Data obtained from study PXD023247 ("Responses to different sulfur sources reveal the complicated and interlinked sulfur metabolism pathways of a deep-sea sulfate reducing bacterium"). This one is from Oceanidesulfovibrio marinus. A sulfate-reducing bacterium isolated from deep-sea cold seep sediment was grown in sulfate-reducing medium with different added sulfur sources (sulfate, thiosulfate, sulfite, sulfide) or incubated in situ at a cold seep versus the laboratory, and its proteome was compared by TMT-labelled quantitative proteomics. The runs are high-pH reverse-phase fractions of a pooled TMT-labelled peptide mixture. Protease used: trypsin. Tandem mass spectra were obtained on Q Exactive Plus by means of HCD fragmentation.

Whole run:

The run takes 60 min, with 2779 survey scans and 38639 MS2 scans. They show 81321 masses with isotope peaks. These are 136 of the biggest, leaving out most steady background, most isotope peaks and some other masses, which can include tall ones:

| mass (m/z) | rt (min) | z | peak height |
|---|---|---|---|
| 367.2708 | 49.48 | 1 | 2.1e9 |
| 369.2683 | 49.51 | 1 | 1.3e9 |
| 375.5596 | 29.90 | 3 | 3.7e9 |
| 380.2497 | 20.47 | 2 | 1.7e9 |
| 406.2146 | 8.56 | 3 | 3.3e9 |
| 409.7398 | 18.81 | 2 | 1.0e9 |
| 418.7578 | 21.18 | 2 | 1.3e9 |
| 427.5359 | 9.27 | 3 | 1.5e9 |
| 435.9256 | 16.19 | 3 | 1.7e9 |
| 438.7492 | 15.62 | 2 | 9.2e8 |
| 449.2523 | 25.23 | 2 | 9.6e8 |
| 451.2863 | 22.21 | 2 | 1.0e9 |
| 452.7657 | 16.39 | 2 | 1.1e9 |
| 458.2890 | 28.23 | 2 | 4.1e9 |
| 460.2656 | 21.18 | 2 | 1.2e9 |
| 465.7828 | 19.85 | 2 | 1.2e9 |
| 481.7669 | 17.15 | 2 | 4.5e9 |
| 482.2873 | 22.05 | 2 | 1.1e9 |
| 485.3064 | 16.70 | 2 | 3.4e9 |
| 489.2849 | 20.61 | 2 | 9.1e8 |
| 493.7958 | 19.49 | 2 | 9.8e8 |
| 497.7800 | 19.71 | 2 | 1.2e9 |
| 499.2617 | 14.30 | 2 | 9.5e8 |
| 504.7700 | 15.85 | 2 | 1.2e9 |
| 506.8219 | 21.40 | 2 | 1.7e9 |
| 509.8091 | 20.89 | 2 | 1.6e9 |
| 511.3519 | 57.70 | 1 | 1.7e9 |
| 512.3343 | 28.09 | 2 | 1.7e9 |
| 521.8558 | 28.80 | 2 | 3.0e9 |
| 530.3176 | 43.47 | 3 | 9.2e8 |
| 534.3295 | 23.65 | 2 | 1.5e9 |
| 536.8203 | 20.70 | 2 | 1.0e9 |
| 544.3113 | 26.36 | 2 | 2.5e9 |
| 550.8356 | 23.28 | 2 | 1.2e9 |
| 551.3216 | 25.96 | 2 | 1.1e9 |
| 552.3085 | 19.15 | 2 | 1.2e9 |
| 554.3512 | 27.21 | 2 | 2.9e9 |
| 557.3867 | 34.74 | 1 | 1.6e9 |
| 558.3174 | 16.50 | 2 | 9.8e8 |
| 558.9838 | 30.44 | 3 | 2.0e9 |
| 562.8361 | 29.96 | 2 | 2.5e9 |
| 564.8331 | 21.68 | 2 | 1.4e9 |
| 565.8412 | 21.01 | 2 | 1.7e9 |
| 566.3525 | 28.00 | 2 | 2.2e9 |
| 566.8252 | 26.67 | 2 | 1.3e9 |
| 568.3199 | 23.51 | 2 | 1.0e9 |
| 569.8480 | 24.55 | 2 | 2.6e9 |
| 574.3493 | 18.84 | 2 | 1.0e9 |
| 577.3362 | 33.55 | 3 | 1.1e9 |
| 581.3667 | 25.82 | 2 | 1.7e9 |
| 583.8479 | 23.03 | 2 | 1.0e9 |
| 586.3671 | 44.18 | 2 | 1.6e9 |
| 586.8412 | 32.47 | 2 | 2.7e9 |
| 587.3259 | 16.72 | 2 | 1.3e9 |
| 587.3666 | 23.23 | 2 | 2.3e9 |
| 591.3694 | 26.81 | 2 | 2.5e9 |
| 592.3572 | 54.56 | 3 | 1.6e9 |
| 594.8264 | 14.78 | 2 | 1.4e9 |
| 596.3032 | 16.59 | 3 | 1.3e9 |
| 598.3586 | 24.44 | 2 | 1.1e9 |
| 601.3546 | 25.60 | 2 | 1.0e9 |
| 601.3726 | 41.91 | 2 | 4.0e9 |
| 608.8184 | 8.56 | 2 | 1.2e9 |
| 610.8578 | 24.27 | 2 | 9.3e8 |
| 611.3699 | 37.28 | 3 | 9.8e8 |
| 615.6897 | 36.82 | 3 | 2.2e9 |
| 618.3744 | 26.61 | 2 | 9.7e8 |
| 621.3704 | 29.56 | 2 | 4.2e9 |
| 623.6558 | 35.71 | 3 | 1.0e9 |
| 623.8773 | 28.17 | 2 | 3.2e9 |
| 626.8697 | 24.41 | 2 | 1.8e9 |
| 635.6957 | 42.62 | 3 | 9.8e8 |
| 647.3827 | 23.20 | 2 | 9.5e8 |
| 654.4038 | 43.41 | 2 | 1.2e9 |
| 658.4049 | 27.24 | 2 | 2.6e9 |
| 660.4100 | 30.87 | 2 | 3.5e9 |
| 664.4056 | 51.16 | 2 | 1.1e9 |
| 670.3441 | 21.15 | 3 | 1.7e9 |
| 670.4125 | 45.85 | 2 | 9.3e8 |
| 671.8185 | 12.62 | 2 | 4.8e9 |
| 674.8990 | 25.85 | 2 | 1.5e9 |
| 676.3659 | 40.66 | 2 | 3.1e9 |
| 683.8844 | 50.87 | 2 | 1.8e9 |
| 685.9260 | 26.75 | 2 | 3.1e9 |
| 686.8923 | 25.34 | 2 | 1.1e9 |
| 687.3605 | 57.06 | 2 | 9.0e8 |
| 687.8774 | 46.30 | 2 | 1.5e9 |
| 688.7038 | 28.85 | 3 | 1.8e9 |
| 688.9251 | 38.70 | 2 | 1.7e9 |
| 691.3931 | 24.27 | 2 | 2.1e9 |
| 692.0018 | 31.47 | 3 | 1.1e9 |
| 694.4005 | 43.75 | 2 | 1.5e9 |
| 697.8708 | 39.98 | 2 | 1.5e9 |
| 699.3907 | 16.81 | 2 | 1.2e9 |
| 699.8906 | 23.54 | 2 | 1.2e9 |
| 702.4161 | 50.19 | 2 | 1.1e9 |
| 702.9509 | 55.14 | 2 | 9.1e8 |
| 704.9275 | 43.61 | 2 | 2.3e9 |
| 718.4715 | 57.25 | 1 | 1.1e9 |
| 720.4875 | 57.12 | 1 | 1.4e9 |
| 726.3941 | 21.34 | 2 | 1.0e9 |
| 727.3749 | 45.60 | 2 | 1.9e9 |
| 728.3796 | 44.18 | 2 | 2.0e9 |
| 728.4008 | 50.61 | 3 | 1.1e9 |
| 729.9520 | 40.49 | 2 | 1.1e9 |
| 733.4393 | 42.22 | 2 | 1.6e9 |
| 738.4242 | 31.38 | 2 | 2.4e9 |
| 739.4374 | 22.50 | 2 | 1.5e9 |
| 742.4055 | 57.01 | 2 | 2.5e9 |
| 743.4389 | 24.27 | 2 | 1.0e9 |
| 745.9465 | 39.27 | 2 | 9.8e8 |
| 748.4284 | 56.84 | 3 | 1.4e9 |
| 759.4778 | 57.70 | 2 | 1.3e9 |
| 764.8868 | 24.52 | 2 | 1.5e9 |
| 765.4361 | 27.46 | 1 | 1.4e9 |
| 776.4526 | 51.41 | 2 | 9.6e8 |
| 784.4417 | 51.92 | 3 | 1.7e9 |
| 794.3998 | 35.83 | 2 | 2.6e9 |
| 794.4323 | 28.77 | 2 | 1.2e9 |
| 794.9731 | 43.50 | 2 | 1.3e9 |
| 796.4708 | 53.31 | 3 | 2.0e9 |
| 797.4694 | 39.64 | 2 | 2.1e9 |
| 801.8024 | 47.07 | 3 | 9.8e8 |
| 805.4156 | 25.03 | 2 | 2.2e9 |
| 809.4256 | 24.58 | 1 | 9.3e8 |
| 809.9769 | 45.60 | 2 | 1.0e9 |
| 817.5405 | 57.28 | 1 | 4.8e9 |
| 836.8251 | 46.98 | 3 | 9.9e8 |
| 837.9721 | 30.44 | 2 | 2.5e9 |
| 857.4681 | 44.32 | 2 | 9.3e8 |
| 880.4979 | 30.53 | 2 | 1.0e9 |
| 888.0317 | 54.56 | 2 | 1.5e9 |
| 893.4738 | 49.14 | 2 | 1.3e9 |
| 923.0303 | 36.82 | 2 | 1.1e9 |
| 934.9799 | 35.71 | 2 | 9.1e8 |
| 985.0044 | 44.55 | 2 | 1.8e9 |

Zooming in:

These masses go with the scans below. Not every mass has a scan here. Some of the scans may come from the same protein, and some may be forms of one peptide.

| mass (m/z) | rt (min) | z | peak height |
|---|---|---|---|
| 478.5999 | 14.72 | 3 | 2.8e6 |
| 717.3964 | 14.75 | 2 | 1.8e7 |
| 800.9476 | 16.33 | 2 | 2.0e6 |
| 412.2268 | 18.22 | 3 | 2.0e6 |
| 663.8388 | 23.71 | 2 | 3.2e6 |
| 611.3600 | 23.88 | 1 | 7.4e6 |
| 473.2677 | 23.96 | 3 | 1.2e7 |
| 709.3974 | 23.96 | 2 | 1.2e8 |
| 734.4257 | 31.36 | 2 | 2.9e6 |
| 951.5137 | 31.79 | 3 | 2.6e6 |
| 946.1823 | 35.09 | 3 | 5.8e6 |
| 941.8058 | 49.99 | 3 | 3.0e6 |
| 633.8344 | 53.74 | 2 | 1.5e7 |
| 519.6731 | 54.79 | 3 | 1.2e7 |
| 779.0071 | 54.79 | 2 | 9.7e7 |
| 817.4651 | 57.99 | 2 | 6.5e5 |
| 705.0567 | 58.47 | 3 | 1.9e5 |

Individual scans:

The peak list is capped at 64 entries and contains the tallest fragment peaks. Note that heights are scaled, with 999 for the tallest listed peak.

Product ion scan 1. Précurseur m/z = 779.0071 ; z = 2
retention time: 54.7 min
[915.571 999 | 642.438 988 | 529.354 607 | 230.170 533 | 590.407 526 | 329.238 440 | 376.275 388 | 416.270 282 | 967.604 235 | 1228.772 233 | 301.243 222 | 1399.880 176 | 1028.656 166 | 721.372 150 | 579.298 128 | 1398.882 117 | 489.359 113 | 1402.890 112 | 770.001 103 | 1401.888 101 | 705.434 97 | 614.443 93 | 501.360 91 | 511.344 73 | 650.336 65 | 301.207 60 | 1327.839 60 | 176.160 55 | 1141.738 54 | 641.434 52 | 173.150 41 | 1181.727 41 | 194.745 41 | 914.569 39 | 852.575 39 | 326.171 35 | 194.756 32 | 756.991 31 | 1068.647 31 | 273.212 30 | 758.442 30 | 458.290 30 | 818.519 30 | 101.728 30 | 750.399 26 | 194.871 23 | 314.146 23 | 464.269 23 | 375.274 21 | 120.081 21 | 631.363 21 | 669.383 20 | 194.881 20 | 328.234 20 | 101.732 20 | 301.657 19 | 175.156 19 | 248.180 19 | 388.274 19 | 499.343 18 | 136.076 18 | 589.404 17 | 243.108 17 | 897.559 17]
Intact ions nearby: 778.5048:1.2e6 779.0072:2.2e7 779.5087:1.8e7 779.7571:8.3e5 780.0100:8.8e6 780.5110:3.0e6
First choice: [TMT6plex]-VSLLPLDTLK[TMT6plex]
Match confidence: near certain, 99%
Source protein: HDOD domain-containing protein (E8L03_18555, A0ABX6NM74)
Assignments:
  376.275 y1
  489.359 y2
  590.407 y3
  705.434 y4
  818.519 y5
  915.571 y6
  458.290 y6++
  1028.656 y7
  1141.738 y8
  1228.772 y9
  329.238 b1
  416.270 b2
  529.354 b3
  642.438 b4
  852.575 b6
  967.604 b7
  1068.647 b8
  1181.727 b9
  897.559 y6-H2O
  511.344 b3-H2O
  301.243 a1
  388.274 a2
  501.360 a3
  614.443 a4
  770.001 precursor-H2O++
  326.171 internal PLD
  230.170 cleaved tag

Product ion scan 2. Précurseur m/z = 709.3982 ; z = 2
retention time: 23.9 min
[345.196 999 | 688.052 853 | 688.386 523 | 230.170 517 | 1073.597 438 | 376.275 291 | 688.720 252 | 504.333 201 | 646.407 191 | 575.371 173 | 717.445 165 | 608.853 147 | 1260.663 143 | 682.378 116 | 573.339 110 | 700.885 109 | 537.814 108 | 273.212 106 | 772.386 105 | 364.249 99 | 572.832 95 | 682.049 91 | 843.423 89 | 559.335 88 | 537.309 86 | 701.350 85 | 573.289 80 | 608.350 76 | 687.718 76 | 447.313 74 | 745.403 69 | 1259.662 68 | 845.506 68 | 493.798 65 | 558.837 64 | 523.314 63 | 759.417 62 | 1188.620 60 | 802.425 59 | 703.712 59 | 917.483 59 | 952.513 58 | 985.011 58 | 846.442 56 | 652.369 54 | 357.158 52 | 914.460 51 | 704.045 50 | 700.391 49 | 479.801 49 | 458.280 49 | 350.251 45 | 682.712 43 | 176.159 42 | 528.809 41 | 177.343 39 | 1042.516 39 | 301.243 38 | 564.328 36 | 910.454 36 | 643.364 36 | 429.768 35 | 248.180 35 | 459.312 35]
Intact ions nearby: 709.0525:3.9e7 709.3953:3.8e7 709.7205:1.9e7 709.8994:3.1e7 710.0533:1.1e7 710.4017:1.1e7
First choice: [TMT6plex]-DPMQAAAGAK[TMT6plex]
Match confidence: near certain, 99%
Source protein: Ornithine carbamoyltransferase (argF, A0ABX6NEA0)
Assignments:
  376.275 y1
  447.313 y2
  504.333 y3
  575.371 y4
  646.407 y5
  717.445 y6
  845.506 y7
  1073.597 y9
  345.196 b1
  573.289 b3
  701.350 b4
  772.386 b5
  843.423 b6
  914.460 b7
  1042.516 b9
  700.391 precursor-H2O++
  700.885 precursor-NH3++
  357.158 internal PMQ
  230.170 cleaved tag

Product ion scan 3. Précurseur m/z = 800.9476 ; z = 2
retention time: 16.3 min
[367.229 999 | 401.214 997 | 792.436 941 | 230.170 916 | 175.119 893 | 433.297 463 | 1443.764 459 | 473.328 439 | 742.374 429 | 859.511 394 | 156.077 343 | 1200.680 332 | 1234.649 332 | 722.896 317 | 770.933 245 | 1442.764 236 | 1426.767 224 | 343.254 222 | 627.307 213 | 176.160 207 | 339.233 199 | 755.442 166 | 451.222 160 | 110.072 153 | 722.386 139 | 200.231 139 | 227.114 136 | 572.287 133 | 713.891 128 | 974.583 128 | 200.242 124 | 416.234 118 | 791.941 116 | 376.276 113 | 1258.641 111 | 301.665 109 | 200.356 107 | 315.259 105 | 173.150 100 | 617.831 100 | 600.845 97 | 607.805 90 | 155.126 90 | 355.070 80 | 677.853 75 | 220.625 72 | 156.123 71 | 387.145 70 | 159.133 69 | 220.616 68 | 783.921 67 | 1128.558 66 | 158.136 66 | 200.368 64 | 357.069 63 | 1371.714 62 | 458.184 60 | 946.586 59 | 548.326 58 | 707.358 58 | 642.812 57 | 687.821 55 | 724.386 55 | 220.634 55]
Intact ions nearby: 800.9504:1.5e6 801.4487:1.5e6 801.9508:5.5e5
First choice: none found

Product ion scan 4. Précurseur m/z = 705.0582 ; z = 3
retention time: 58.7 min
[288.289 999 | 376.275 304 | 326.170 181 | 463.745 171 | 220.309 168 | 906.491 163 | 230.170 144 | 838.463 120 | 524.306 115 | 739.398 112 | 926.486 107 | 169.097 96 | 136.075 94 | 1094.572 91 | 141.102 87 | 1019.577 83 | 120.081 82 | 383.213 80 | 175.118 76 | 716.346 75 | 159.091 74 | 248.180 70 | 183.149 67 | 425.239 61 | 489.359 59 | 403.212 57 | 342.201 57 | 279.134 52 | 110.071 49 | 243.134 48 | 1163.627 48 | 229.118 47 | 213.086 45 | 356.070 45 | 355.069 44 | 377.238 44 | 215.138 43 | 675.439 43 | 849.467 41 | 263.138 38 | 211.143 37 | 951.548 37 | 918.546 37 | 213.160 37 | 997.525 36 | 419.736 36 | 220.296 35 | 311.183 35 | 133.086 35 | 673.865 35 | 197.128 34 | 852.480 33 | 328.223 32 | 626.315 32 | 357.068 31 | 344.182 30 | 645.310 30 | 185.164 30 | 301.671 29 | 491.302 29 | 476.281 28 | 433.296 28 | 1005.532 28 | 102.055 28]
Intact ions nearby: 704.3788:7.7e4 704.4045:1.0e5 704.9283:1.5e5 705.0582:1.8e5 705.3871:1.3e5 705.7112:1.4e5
First choice: [TMT6plex]-FFPLDGLPAPLAFDHAR
Match confidence: very likely, 90%
Source protein: NUDIX hydrolase (E8L03_00775, A0ABX6NBT5)
Assignments:
  175.118 y1
  383.213 y3
  645.310 y5
  716.346 y6
  926.486 y8
  463.745 y8++
  997.525 y9
  1094.572 y10
  377.238 b1
  524.306 b2
  849.467 b5
  906.491 b6
  1019.577 b7
  326.170 internal PLD
  110.071 H immonium
  120.081 F immonium
  230.170 cleaved tag

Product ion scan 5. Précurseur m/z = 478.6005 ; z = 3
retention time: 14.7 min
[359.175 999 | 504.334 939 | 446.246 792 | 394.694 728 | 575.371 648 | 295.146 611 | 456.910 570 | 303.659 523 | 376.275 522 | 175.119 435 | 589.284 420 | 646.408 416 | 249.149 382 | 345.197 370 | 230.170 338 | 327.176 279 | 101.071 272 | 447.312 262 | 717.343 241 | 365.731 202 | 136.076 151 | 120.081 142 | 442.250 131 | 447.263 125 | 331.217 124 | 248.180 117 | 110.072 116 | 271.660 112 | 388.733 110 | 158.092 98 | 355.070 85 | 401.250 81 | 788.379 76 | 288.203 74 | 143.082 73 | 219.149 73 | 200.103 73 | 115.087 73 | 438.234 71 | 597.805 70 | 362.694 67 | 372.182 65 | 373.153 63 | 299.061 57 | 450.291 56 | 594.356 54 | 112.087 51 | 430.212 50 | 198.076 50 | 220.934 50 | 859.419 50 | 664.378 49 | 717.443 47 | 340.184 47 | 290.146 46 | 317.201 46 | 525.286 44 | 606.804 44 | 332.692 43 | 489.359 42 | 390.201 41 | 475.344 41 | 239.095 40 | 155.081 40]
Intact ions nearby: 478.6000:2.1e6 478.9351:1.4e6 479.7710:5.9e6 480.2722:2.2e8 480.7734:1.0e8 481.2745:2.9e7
Compared with scan 2, the neutral mass is about 16.00 Da heavier. Recurring here: that scan's b1, y1, y2, y3, y4, y5 and y6. Shifted by that mass: scan 2's b3 to 589.284, b4 to 717.343, b5 to 788.379, b6 to 859.419.
First choice: [TMT6plex]-DPM[Oxidation]QAAAGAK[TMT6plex]
Match confidence: near certain, 99%
Source protein: Ornithine carbamoyltransferase (argF, A0ABX6NEA0)
Assignments:
  376.275 y1
  447.312 y2
  504.334 y3
  575.371 y4
  646.408 y5
  717.443 y6
  345.197 b1
  442.250 b2
  589.284 b3
  717.343 b4
  788.379 b5
  859.419 b6
  525.286 b3-CH4SO
  317.201 a1
  200.103 internal AAG
  373.153 internal PM[Oxidation]Q
  101.071 Q immonium
  230.170 cleaved tag

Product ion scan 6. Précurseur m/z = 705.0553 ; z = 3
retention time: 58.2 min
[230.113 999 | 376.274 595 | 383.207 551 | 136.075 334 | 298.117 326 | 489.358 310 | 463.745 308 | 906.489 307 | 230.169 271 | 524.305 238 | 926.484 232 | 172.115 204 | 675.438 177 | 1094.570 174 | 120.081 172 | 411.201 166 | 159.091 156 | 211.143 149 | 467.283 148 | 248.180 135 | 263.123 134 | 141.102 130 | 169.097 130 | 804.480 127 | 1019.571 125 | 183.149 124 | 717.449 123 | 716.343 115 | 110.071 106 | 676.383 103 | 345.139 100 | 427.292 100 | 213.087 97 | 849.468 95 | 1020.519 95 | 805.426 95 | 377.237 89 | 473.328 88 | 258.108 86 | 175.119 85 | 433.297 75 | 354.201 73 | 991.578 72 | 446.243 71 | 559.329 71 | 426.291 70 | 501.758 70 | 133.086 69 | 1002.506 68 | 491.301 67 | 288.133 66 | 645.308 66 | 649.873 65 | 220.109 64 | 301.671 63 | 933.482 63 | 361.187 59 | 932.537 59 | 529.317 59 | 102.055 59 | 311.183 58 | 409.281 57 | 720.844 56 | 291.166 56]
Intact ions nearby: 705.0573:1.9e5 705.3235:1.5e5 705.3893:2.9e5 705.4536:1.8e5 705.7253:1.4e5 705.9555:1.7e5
The same precursor as scan 4. The peaks in common include that scan's b6, b7, y1, y5, y6, y8, y8++ and y10.
First choice: [TMT6plex]-FFPLDGLPAPLAFDHAR
Match confidence: near certain, 99%
Source protein: NUDIX hydrolase (E8L03_00775, A0ABX6NBT5)
Assignments:
  175.119 y1
  645.308 y5
  716.343 y6
  926.484 y8
  463.745 y8++
  1094.570 y10
  377.237 b1
  524.305 b2
  849.468 b5
  906.489 b6
  1019.571 b7
  991.578 a7
  110.071 H immonium
  120.081 F immonium
  230.169 cleaved tag

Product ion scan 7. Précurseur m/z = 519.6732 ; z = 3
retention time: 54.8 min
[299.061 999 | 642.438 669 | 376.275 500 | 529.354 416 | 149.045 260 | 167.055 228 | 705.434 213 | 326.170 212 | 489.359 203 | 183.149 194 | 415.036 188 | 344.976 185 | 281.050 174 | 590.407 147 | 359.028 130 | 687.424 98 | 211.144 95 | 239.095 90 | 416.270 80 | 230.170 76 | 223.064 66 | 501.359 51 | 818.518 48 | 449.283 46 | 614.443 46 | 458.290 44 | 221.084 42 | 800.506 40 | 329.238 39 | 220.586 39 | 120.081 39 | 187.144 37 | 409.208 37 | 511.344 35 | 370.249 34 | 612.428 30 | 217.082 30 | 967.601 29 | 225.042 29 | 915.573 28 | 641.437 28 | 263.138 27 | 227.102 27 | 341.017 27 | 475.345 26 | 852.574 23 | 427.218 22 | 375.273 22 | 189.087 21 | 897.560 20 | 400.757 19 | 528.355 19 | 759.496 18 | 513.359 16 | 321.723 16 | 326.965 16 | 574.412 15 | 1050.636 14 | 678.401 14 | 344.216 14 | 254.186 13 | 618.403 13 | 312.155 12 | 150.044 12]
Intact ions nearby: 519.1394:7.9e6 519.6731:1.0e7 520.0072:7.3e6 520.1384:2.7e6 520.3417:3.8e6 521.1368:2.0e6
The same neutral mass as scan 1, in a different charge state and at about the same time. The peaks in common include scan 1's b7, y1, y2, y3, y4, y5, y6 and y6++.
First choice: [TMT6plex]-VSLLPLDTLK[TMT6plex]
Match confidence: near certain, 99%
Source protein: HDOD domain-containing protein (E8L03_18555, A0ABX6NM74)
Assignments:
  376.275 y1
  489.359 y2
  590.407 y3
  705.434 y4
  818.518 y5
  915.573 y6
  458.290 y6++
  329.238 b1
  416.270 b2
  529.354 b3
  642.438 b4
  852.574 b6
  967.601 b7
  687.424 y4-H2O
  344.216 y4-H2O++
  800.506 y5-H2O
  400.757 y5-H2O++
  897.560 y6-H2O
  449.283 y6-H2O++
  511.344 b3-H2O
  1050.636 b8-H2O
  501.359 a3
  614.443 a4
  183.149 internal LP-CO
  189.087 internal DT-CO
  211.144 internal LP
  217.082 internal DT
  326.170 internal PLD
  427.218 internal PLDT
  230.170 cleaved tag

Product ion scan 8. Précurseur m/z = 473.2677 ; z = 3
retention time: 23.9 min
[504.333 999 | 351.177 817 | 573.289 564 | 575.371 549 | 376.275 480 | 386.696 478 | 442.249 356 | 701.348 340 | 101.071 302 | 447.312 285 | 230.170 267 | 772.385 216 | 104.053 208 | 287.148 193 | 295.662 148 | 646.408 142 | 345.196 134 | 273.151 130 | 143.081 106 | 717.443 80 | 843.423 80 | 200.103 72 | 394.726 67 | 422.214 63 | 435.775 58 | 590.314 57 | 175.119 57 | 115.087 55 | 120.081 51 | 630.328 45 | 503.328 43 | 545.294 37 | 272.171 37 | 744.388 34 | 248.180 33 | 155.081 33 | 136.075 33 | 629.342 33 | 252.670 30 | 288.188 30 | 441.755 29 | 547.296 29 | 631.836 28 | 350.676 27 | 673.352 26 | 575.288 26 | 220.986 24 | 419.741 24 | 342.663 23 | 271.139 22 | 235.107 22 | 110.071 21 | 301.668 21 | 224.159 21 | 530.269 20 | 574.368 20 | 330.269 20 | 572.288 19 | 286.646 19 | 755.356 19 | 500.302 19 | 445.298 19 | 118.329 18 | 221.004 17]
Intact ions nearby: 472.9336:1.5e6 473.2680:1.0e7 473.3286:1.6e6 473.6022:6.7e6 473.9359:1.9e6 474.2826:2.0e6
The same neutral mass as scan 2, in a different charge state and at about the same time. Recurring here: scan 2's b5, b6, y1, y2, y3, y4, y5 and y6.
First choice: [TMT6plex]-DPMQAAAGAK[TMT6plex]
Match confidence: near certain, 99%
Source protein: Ornithine carbamoyltransferase (argF, A0ABX6NEA0)
Assignments:
  376.275 y1
  447.312 y2
  224.159 y2++
  504.333 y3
  252.670 y3++
  575.371 y4
  288.188 y4++
  646.408 y5
  717.443 y6
  345.196 b1
  442.249 b2
  573.289 b3
  701.348 b4
  772.385 b5
  843.423 b6
  755.356 b5-NH3
  545.294 a3
  673.352 a4
  744.388 a5
  115.087 internal AA-CO
  143.081 internal AA
  200.103 internal QA
  271.139 internal QAA
  101.071 Q immonium
  104.053 M immonium
  230.170 cleaved tag

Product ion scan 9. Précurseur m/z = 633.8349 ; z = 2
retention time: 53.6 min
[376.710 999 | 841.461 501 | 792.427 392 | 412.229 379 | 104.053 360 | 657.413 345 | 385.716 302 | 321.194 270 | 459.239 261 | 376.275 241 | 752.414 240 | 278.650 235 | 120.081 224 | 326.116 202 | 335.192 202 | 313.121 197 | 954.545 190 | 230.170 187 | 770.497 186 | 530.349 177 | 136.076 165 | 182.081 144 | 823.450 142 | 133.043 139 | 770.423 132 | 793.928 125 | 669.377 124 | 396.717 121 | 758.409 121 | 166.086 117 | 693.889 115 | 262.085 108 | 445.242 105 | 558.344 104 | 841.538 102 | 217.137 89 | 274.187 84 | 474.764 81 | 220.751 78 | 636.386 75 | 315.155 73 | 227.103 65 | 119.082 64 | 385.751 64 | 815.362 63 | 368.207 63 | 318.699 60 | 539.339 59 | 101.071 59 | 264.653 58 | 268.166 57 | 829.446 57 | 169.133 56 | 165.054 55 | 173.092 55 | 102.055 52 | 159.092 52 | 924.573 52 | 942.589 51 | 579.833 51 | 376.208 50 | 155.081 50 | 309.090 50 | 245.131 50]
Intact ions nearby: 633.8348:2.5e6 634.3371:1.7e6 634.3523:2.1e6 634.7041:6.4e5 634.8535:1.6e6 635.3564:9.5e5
First choice: [TMT6plex]-DNPITALMY
Match confidence: near certain, 99%
Source protein: HDOD domain-containing protein (E8L03_18555, A0ABX6NM74)
Assignments:
  182.081 y1
  313.121 y2
  459.239 b2
  669.377 b4
  770.423 b5
  841.461 b6
  954.545 b7
  752.414 b5-H2O
  823.450 b6-H2O
  104.053 M immonium
  136.076 Y immonium
  230.170 cleaved tag

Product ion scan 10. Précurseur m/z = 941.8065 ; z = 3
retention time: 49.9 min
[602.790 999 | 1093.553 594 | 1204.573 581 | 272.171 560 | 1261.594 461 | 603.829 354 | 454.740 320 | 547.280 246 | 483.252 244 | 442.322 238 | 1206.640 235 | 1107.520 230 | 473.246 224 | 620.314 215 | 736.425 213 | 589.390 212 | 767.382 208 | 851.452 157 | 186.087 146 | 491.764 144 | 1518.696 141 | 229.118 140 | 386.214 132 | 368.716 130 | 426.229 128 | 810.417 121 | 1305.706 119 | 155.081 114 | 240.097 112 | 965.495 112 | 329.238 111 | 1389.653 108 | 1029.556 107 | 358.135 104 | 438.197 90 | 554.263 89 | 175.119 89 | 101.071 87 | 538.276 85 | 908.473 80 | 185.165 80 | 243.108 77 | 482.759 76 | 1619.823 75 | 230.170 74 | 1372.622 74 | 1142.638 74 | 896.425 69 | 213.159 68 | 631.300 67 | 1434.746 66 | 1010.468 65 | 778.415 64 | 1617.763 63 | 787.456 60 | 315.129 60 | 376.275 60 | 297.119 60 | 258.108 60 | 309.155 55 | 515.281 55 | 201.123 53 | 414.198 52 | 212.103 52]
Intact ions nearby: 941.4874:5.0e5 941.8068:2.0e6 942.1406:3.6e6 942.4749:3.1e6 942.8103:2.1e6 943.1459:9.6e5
First choice: [TMT6plex]-VIFM[Oxidation]DGGQIVEQGPPNEFFSNPR
Match confidence: near certain, 99%
Source protein: Amino acid ABC transporter ATP-binding protein (DQK91_12570, A0A6P1ZG54)
Assignments:
  175.119 y1
  272.171 y2
  386.214 y3
  473.246 y4
  620.314 y5
  767.382 y6
  896.425 y7
  1010.468 y8
  1107.520 y9
  554.263 y9++
  1204.573 y10
  602.790 y10++
  1261.594 y11
  631.300 y11++
  1389.653 y12
  1518.696 y13
  1617.763 y14
  329.238 b1
  442.322 b2
  589.390 b3
  736.425 b4
  851.452 b5
  908.473 b6
  965.495 b7
  1093.553 b8
  1206.640 b9
  1305.706 b10
  1434.746 b11
  1619.823 b13
  1372.622 y12-NH3
  787.456 b5-CH4SO
  1029.556 b8-CH4SO
  1142.638 b9-CH4SO
  155.081 internal GP
  185.165 internal IV-CO
  186.087 internal GQ
  201.123 internal VE-CO
  212.103 internal PN
  213.159 internal IV
  229.118 internal VE
  240.097 internal EQ-H2O
  243.108 internal GGQ
  258.108 internal EQ
  297.119 internal EQG-H2O
  309.155 internal PPN
  315.129 internal EQG
  358.135 internal DGGQ
  414.198 internal VEQG
  438.197 internal PPNE
  101.071 Q immonium
  230.170 cleaved tag

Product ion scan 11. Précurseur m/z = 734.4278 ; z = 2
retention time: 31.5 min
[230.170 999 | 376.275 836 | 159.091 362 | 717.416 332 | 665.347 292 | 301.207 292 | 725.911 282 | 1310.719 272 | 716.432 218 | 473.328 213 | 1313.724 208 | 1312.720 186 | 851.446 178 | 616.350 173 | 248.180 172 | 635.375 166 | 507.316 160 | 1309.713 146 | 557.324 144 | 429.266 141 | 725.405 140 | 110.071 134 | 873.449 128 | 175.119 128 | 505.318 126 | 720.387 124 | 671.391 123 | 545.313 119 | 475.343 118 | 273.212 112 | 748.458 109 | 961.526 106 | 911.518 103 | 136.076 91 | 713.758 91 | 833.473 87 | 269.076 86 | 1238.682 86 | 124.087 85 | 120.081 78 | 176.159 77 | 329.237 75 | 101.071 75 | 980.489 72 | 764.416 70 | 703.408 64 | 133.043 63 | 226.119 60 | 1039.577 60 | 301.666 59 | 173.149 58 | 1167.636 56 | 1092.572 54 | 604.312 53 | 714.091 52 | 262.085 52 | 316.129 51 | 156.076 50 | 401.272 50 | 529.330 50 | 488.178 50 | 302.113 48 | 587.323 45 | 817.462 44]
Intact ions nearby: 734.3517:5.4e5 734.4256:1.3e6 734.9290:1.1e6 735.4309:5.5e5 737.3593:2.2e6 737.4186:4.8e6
First choice: [TMT6plex]-AQQYLQMK[TMT6plex]
Match confidence: near certain, 99%
Source protein: HDOD domain-containing protein (E8L03_18555, A0ABX6NM74)
Assignments:
  376.275 y1
  507.316 y2
  635.375 y3
  748.458 y4
  911.518 y5
  1039.577 y6
  1167.636 y7
  301.207 b1
  429.266 b2
  557.324 b3
  720.387 b4
  833.473 b5
  961.526 b6
  1092.572 b7
  273.212 a1
  401.272 a2
  529.330 a3
  725.911 precursor-NH3++
  101.071 Q immonium
  136.076 Y immonium
  230.170 cleaved tag

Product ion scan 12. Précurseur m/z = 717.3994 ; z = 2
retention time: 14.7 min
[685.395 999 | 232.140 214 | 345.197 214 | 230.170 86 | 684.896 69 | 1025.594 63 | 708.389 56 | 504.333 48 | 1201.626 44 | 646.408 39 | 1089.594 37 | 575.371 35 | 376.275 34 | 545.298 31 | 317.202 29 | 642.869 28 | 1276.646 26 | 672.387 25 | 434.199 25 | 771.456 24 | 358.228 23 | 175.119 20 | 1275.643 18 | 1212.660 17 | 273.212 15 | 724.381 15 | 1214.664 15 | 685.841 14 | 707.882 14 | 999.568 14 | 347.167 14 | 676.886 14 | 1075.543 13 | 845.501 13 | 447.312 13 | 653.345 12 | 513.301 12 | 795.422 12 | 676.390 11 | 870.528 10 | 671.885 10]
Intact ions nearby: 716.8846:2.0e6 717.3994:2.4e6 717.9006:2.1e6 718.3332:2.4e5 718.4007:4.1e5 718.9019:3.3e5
The same neutral mass as scan 5, in a different charge state and at about the same time. Shared peaks include scan 5's b1, y1, y2, y3, y4 and y5.
First choice: [TMT6plex]-DPM[Oxidation]QAAAGAK[TMT6plex]
Match confidence: near certain, 99%
Source protein: Ornithine carbamoyltransferase (argF, A0ABX6NEA0)
Assignments:
  376.275 y1
  447.312 y2
  504.333 y3
  575.371 y4
  646.408 y5
  845.501 y7
  1089.594 y9
  545.298 y9++
  345.197 b1
  1025.594 y9-CH4SO
  513.301 y9-CH4SO++
  653.345 b4-CH4SO
  724.381 b5-CH4SO
  795.422 b6-CH4SO
  317.202 a1
  685.395 precursor-CH4SO++
  708.389 precursor-H2O++
  230.170 cleaved tag
Apparently also in the isolation window: [TMT6plex]-QSGAVVVESDGR/2 at m/z 716.88, with y1 175.119, y2 232.140, y3 347.167, y4 434.199, b5 672.387, b6 771.456, b7 870.528, b8 999.568, y11 1075.543, b10 1201.626

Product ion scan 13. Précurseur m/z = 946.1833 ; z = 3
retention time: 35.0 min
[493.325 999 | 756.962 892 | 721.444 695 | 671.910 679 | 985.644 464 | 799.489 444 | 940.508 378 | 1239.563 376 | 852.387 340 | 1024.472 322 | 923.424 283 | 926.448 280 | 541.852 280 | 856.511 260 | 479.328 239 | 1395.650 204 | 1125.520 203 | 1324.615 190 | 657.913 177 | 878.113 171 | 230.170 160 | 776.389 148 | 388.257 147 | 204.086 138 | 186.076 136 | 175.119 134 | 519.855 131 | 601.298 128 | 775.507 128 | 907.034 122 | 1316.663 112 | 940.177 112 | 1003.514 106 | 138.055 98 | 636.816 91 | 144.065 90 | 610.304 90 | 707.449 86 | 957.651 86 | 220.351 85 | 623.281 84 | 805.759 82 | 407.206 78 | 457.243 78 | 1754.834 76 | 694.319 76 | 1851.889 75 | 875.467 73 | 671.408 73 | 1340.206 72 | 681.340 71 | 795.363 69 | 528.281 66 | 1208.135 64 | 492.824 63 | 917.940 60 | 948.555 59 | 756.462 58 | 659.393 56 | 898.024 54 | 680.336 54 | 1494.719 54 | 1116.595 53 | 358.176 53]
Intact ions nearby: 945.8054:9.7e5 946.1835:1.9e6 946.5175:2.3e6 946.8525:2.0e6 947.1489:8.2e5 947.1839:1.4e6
First choice: [TMT6plex]-STK[TMT6plex]PLPPYVGVNTTAGTASEMTR
Match confidence: likely, 75%
Assignments:
  175.119 y1
  407.206 y3
  623.281 y5
  694.319 y6
  795.363 y7
  852.387 y8
  923.424 y9
  1024.472 y10
  1125.520 y11
  1239.563 y12
  1395.650 y14
  1494.719 y15
  1754.834 y17
  1851.889 y18
  926.448 y18++
  775.507 b3
  388.257 b3++
  985.644 b5
  493.325 b5++
  541.852 b6++
  671.910 b8++
  721.444 b9++
  799.489 b11++
  856.511 b12++
  907.034 b13++
  917.940 y18-NH3++
  898.024 b13-H2O++
  948.555 b14-H2O++
  957.651 a5
  940.177 precursor-H2O+++
  940.508 precursor-NH3+++
  358.176 internal PPY
  457.243 internal PPYV
  230.170 cleaved tag

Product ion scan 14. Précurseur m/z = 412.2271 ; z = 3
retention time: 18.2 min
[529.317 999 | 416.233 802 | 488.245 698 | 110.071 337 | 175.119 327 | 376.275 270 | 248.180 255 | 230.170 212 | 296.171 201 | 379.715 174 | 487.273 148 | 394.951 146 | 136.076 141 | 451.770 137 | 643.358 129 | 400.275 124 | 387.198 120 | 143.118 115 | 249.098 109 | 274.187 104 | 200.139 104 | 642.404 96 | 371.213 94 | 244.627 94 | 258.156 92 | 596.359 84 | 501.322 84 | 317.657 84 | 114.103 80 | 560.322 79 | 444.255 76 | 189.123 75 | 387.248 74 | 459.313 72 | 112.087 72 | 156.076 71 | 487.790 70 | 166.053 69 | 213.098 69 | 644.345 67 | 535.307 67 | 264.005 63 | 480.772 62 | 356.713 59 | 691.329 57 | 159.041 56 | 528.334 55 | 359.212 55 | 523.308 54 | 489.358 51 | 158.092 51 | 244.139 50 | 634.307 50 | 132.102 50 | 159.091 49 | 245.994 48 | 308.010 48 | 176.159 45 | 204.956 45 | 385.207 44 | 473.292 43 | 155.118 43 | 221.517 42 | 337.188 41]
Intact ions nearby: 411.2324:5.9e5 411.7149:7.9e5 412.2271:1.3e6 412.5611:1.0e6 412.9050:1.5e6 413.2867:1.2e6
First choice: unassigned

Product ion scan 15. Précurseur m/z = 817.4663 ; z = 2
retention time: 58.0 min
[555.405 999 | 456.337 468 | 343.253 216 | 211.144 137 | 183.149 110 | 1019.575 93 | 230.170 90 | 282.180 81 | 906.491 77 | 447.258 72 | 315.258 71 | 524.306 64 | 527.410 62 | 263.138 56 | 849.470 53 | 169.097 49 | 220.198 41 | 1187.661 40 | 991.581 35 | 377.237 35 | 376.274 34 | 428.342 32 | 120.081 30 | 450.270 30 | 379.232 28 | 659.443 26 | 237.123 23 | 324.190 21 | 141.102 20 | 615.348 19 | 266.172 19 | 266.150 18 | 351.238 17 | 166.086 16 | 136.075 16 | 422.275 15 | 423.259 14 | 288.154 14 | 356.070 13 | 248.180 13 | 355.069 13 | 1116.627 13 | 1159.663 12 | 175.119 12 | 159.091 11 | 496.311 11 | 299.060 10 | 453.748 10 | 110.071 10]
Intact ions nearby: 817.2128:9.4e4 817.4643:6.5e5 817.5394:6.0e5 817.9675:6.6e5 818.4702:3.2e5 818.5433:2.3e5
Compared with scan 6, this peptide measures about 479.23 Da lighter. The peaks in common include that scan's b1, b2, b5, b6 and b7. Shifted by that mass: scan 6's y5 to 166.086 (y1 here), y6 to 237.123 (y2 here), y8 to 447.258 (y4 here), y10 to 615.348 (y6 here).
First choice: [TMT6plex]-FFPLDGLPAPLAF
Match confidence: near certain, 99%
Source protein: NUDIX hydrolase (E8L03_00775, A0ABX6NBT5)
Assignments:
  166.086 y1
  237.123 y2
  447.258 y4
  615.348 y6
  377.237 b1
  524.306 b2
  849.470 b5
  906.491 b6
  1019.575 b7
  1116.627 b8
  1187.661 b9
  496.311 a2
  991.581 a7
  1159.663 a9
  120.081 F immonium
  230.170 cleaved tag

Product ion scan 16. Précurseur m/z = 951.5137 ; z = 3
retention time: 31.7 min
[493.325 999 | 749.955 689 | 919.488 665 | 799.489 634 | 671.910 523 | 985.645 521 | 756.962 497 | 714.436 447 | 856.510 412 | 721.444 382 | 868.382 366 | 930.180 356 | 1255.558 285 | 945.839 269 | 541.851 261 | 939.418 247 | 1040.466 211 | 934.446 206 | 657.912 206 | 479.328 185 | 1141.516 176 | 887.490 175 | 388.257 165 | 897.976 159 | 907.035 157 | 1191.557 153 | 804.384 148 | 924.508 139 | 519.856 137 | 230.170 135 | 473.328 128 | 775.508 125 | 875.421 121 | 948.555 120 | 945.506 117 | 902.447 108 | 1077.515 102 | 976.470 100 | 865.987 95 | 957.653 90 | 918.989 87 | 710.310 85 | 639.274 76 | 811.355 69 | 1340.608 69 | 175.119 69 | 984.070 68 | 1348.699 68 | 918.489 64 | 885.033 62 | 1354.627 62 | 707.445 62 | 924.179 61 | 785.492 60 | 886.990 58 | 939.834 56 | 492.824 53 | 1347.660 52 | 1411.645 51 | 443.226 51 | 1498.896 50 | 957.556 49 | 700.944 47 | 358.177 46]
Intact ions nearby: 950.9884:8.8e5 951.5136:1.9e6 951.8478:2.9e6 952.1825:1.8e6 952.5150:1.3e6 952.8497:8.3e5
First choice: [TMT6plex]-STK[TMT6plex]PLPPYVGVNTTAGTASEM[Oxidation]TR
Match confidence: likely, 75%
Assignments:
  175.119 y1
  639.274 y5
  710.310 y6
  811.355 y7
  868.382 y8
  939.418 y9
  1040.466 y10
  1141.516 y11
  1255.558 y12
  1354.627 y13
  1411.645 y14
  934.446 y18++
  775.508 b3
  388.257 b3++
  985.645 b5
  493.325 b5++
  541.851 b6++
  671.910 b8++
  721.444 b9++
  1498.896 b10
  749.955 b10++
  799.489 b11++
  856.510 b12++
  907.035 b13++
  957.556 b14++
  804.384 y8-CH4SO
  875.421 y9-CH4SO
  976.470 y10-CH4SO
  1077.515 y11-CH4SO
  1191.557 y12-CH4SO
  902.447 y18-CH4SO++
  948.555 b14-H2O++
  984.070 b15-H2O++
  957.653 a5
  930.180 precursor-CH4SO+++
  945.506 precursor-H2O+++
  945.839 precursor-NH3+++
  358.177 internal PPY
  230.170 cleaved tag

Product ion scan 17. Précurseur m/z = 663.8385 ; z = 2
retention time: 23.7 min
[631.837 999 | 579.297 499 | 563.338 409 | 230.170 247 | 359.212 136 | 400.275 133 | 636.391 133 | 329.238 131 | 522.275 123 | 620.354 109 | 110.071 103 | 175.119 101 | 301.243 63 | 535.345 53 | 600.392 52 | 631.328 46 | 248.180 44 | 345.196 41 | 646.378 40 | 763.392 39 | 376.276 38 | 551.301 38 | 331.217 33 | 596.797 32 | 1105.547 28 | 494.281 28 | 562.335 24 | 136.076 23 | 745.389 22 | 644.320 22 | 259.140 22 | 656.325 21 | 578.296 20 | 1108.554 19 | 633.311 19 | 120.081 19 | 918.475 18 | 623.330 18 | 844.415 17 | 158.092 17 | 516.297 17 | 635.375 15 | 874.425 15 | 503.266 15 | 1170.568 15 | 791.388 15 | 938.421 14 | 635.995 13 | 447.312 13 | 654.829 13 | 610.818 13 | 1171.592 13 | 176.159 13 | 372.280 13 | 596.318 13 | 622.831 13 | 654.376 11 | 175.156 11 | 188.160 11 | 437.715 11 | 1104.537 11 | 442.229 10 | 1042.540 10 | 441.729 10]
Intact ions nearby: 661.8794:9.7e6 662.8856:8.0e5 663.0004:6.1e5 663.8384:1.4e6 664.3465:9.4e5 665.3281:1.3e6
First choice: [TMT6plex]-DGGANFM[Oxidation]LTR
Match confidence: very likely, 90%
Source protein: Ornithine carbamoyltransferase (argF, A0ABX6NEA0)
Assignments:
  175.119 y1
  345.196 b1
  644.320 b5
  791.388 b6
  938.421 b7
  158.092 y1-NH3
  259.140 y2-NH3
  918.475 y9-CH4SO
  874.425 b7-CH4SO
  763.392 a6
  631.837 precursor-CH4SO++
  654.829 precursor-H2O++
  120.081 F immonium
  230.170 cleaved tag

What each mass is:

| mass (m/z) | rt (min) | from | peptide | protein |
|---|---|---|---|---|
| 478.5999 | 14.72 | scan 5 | [TMT6plex]-DPM[Oxidation]QAAAGAK[TMT6plex] | argF |
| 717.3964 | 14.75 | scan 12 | [TMT6plex]-DPM[Oxidation]QAAAGAK[TMT6plex] | argF |
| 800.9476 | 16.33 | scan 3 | no label | - |
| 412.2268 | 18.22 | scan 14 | no label | - |
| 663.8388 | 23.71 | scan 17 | [TMT6plex]-DGGANFM[Oxidation]LTR | argF |
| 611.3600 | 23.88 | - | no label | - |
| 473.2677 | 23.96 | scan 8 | [TMT6plex]-DPMQAAAGAK[TMT6plex] | argF |
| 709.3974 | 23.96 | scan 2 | [TMT6plex]-DPMQAAAGAK[TMT6plex] | argF |
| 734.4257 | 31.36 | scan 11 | [TMT6plex]-AQQYLQMK[TMT6plex] | HDOD domain-containing protein (A0ABX6NM74) |
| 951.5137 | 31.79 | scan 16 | [TMT6plex]-STK[TMT6plex]PLPPYVGVNTTAGTASEM[Oxidation]TR (uncertain) | - |
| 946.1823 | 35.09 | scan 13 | [TMT6plex]-STK[TMT6plex]PLPPYVGVNTTAGTASEMTR (uncertain) | - |
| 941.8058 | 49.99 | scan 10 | [TMT6plex]-VIFM[Oxidation]DGGQIVEQGPPNEFFSNPR | Amino acid ABC transporter ATP-binding protein (A0A6P1ZG54) |
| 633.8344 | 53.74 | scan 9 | [TMT6plex]-DNPITALMY | HDOD domain-containing protein (A0ABX6NM74) |
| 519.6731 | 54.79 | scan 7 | [TMT6plex]-VSLLPLDTLK[TMT6plex] | HDOD domain-containing protein (A0ABX6NM74) |
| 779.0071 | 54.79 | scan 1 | [TMT6plex]-VSLLPLDTLK[TMT6plex] | HDOD domain-containing protein (A0ABX6NM74) |
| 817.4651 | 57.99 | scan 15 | [TMT6plex]-FFPLDGLPAPLAF | NUDIX hydrolase (A0ABX6NBT5) |
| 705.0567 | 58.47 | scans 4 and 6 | [TMT6plex]-FFPLDGLPAPLAFDHAR | NUDIX hydrolase (A0ABX6NBT5) |

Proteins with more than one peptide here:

- Scans 1, 7, 9 and 11: 3 peptides of HDOD domain-containing protein (E8L03_18555, A0ABX6NM74). These scans cover residues 51-59, 87-94 and 97-106 of its 377 residues.
- Scans 2, 5, 8, 12 and 17: 2 peptides of Ornithine carbamoyltransferase (argF, A0ABX6NEA0). These scans cover residues 194-213 of its 300 residues.
- Scans 4, 6 and 15: 2 peptides of NUDIX hydrolase (E8L03_00775, A0ABX6NBT5). These scans cover residues 124-140 of its 154 residues.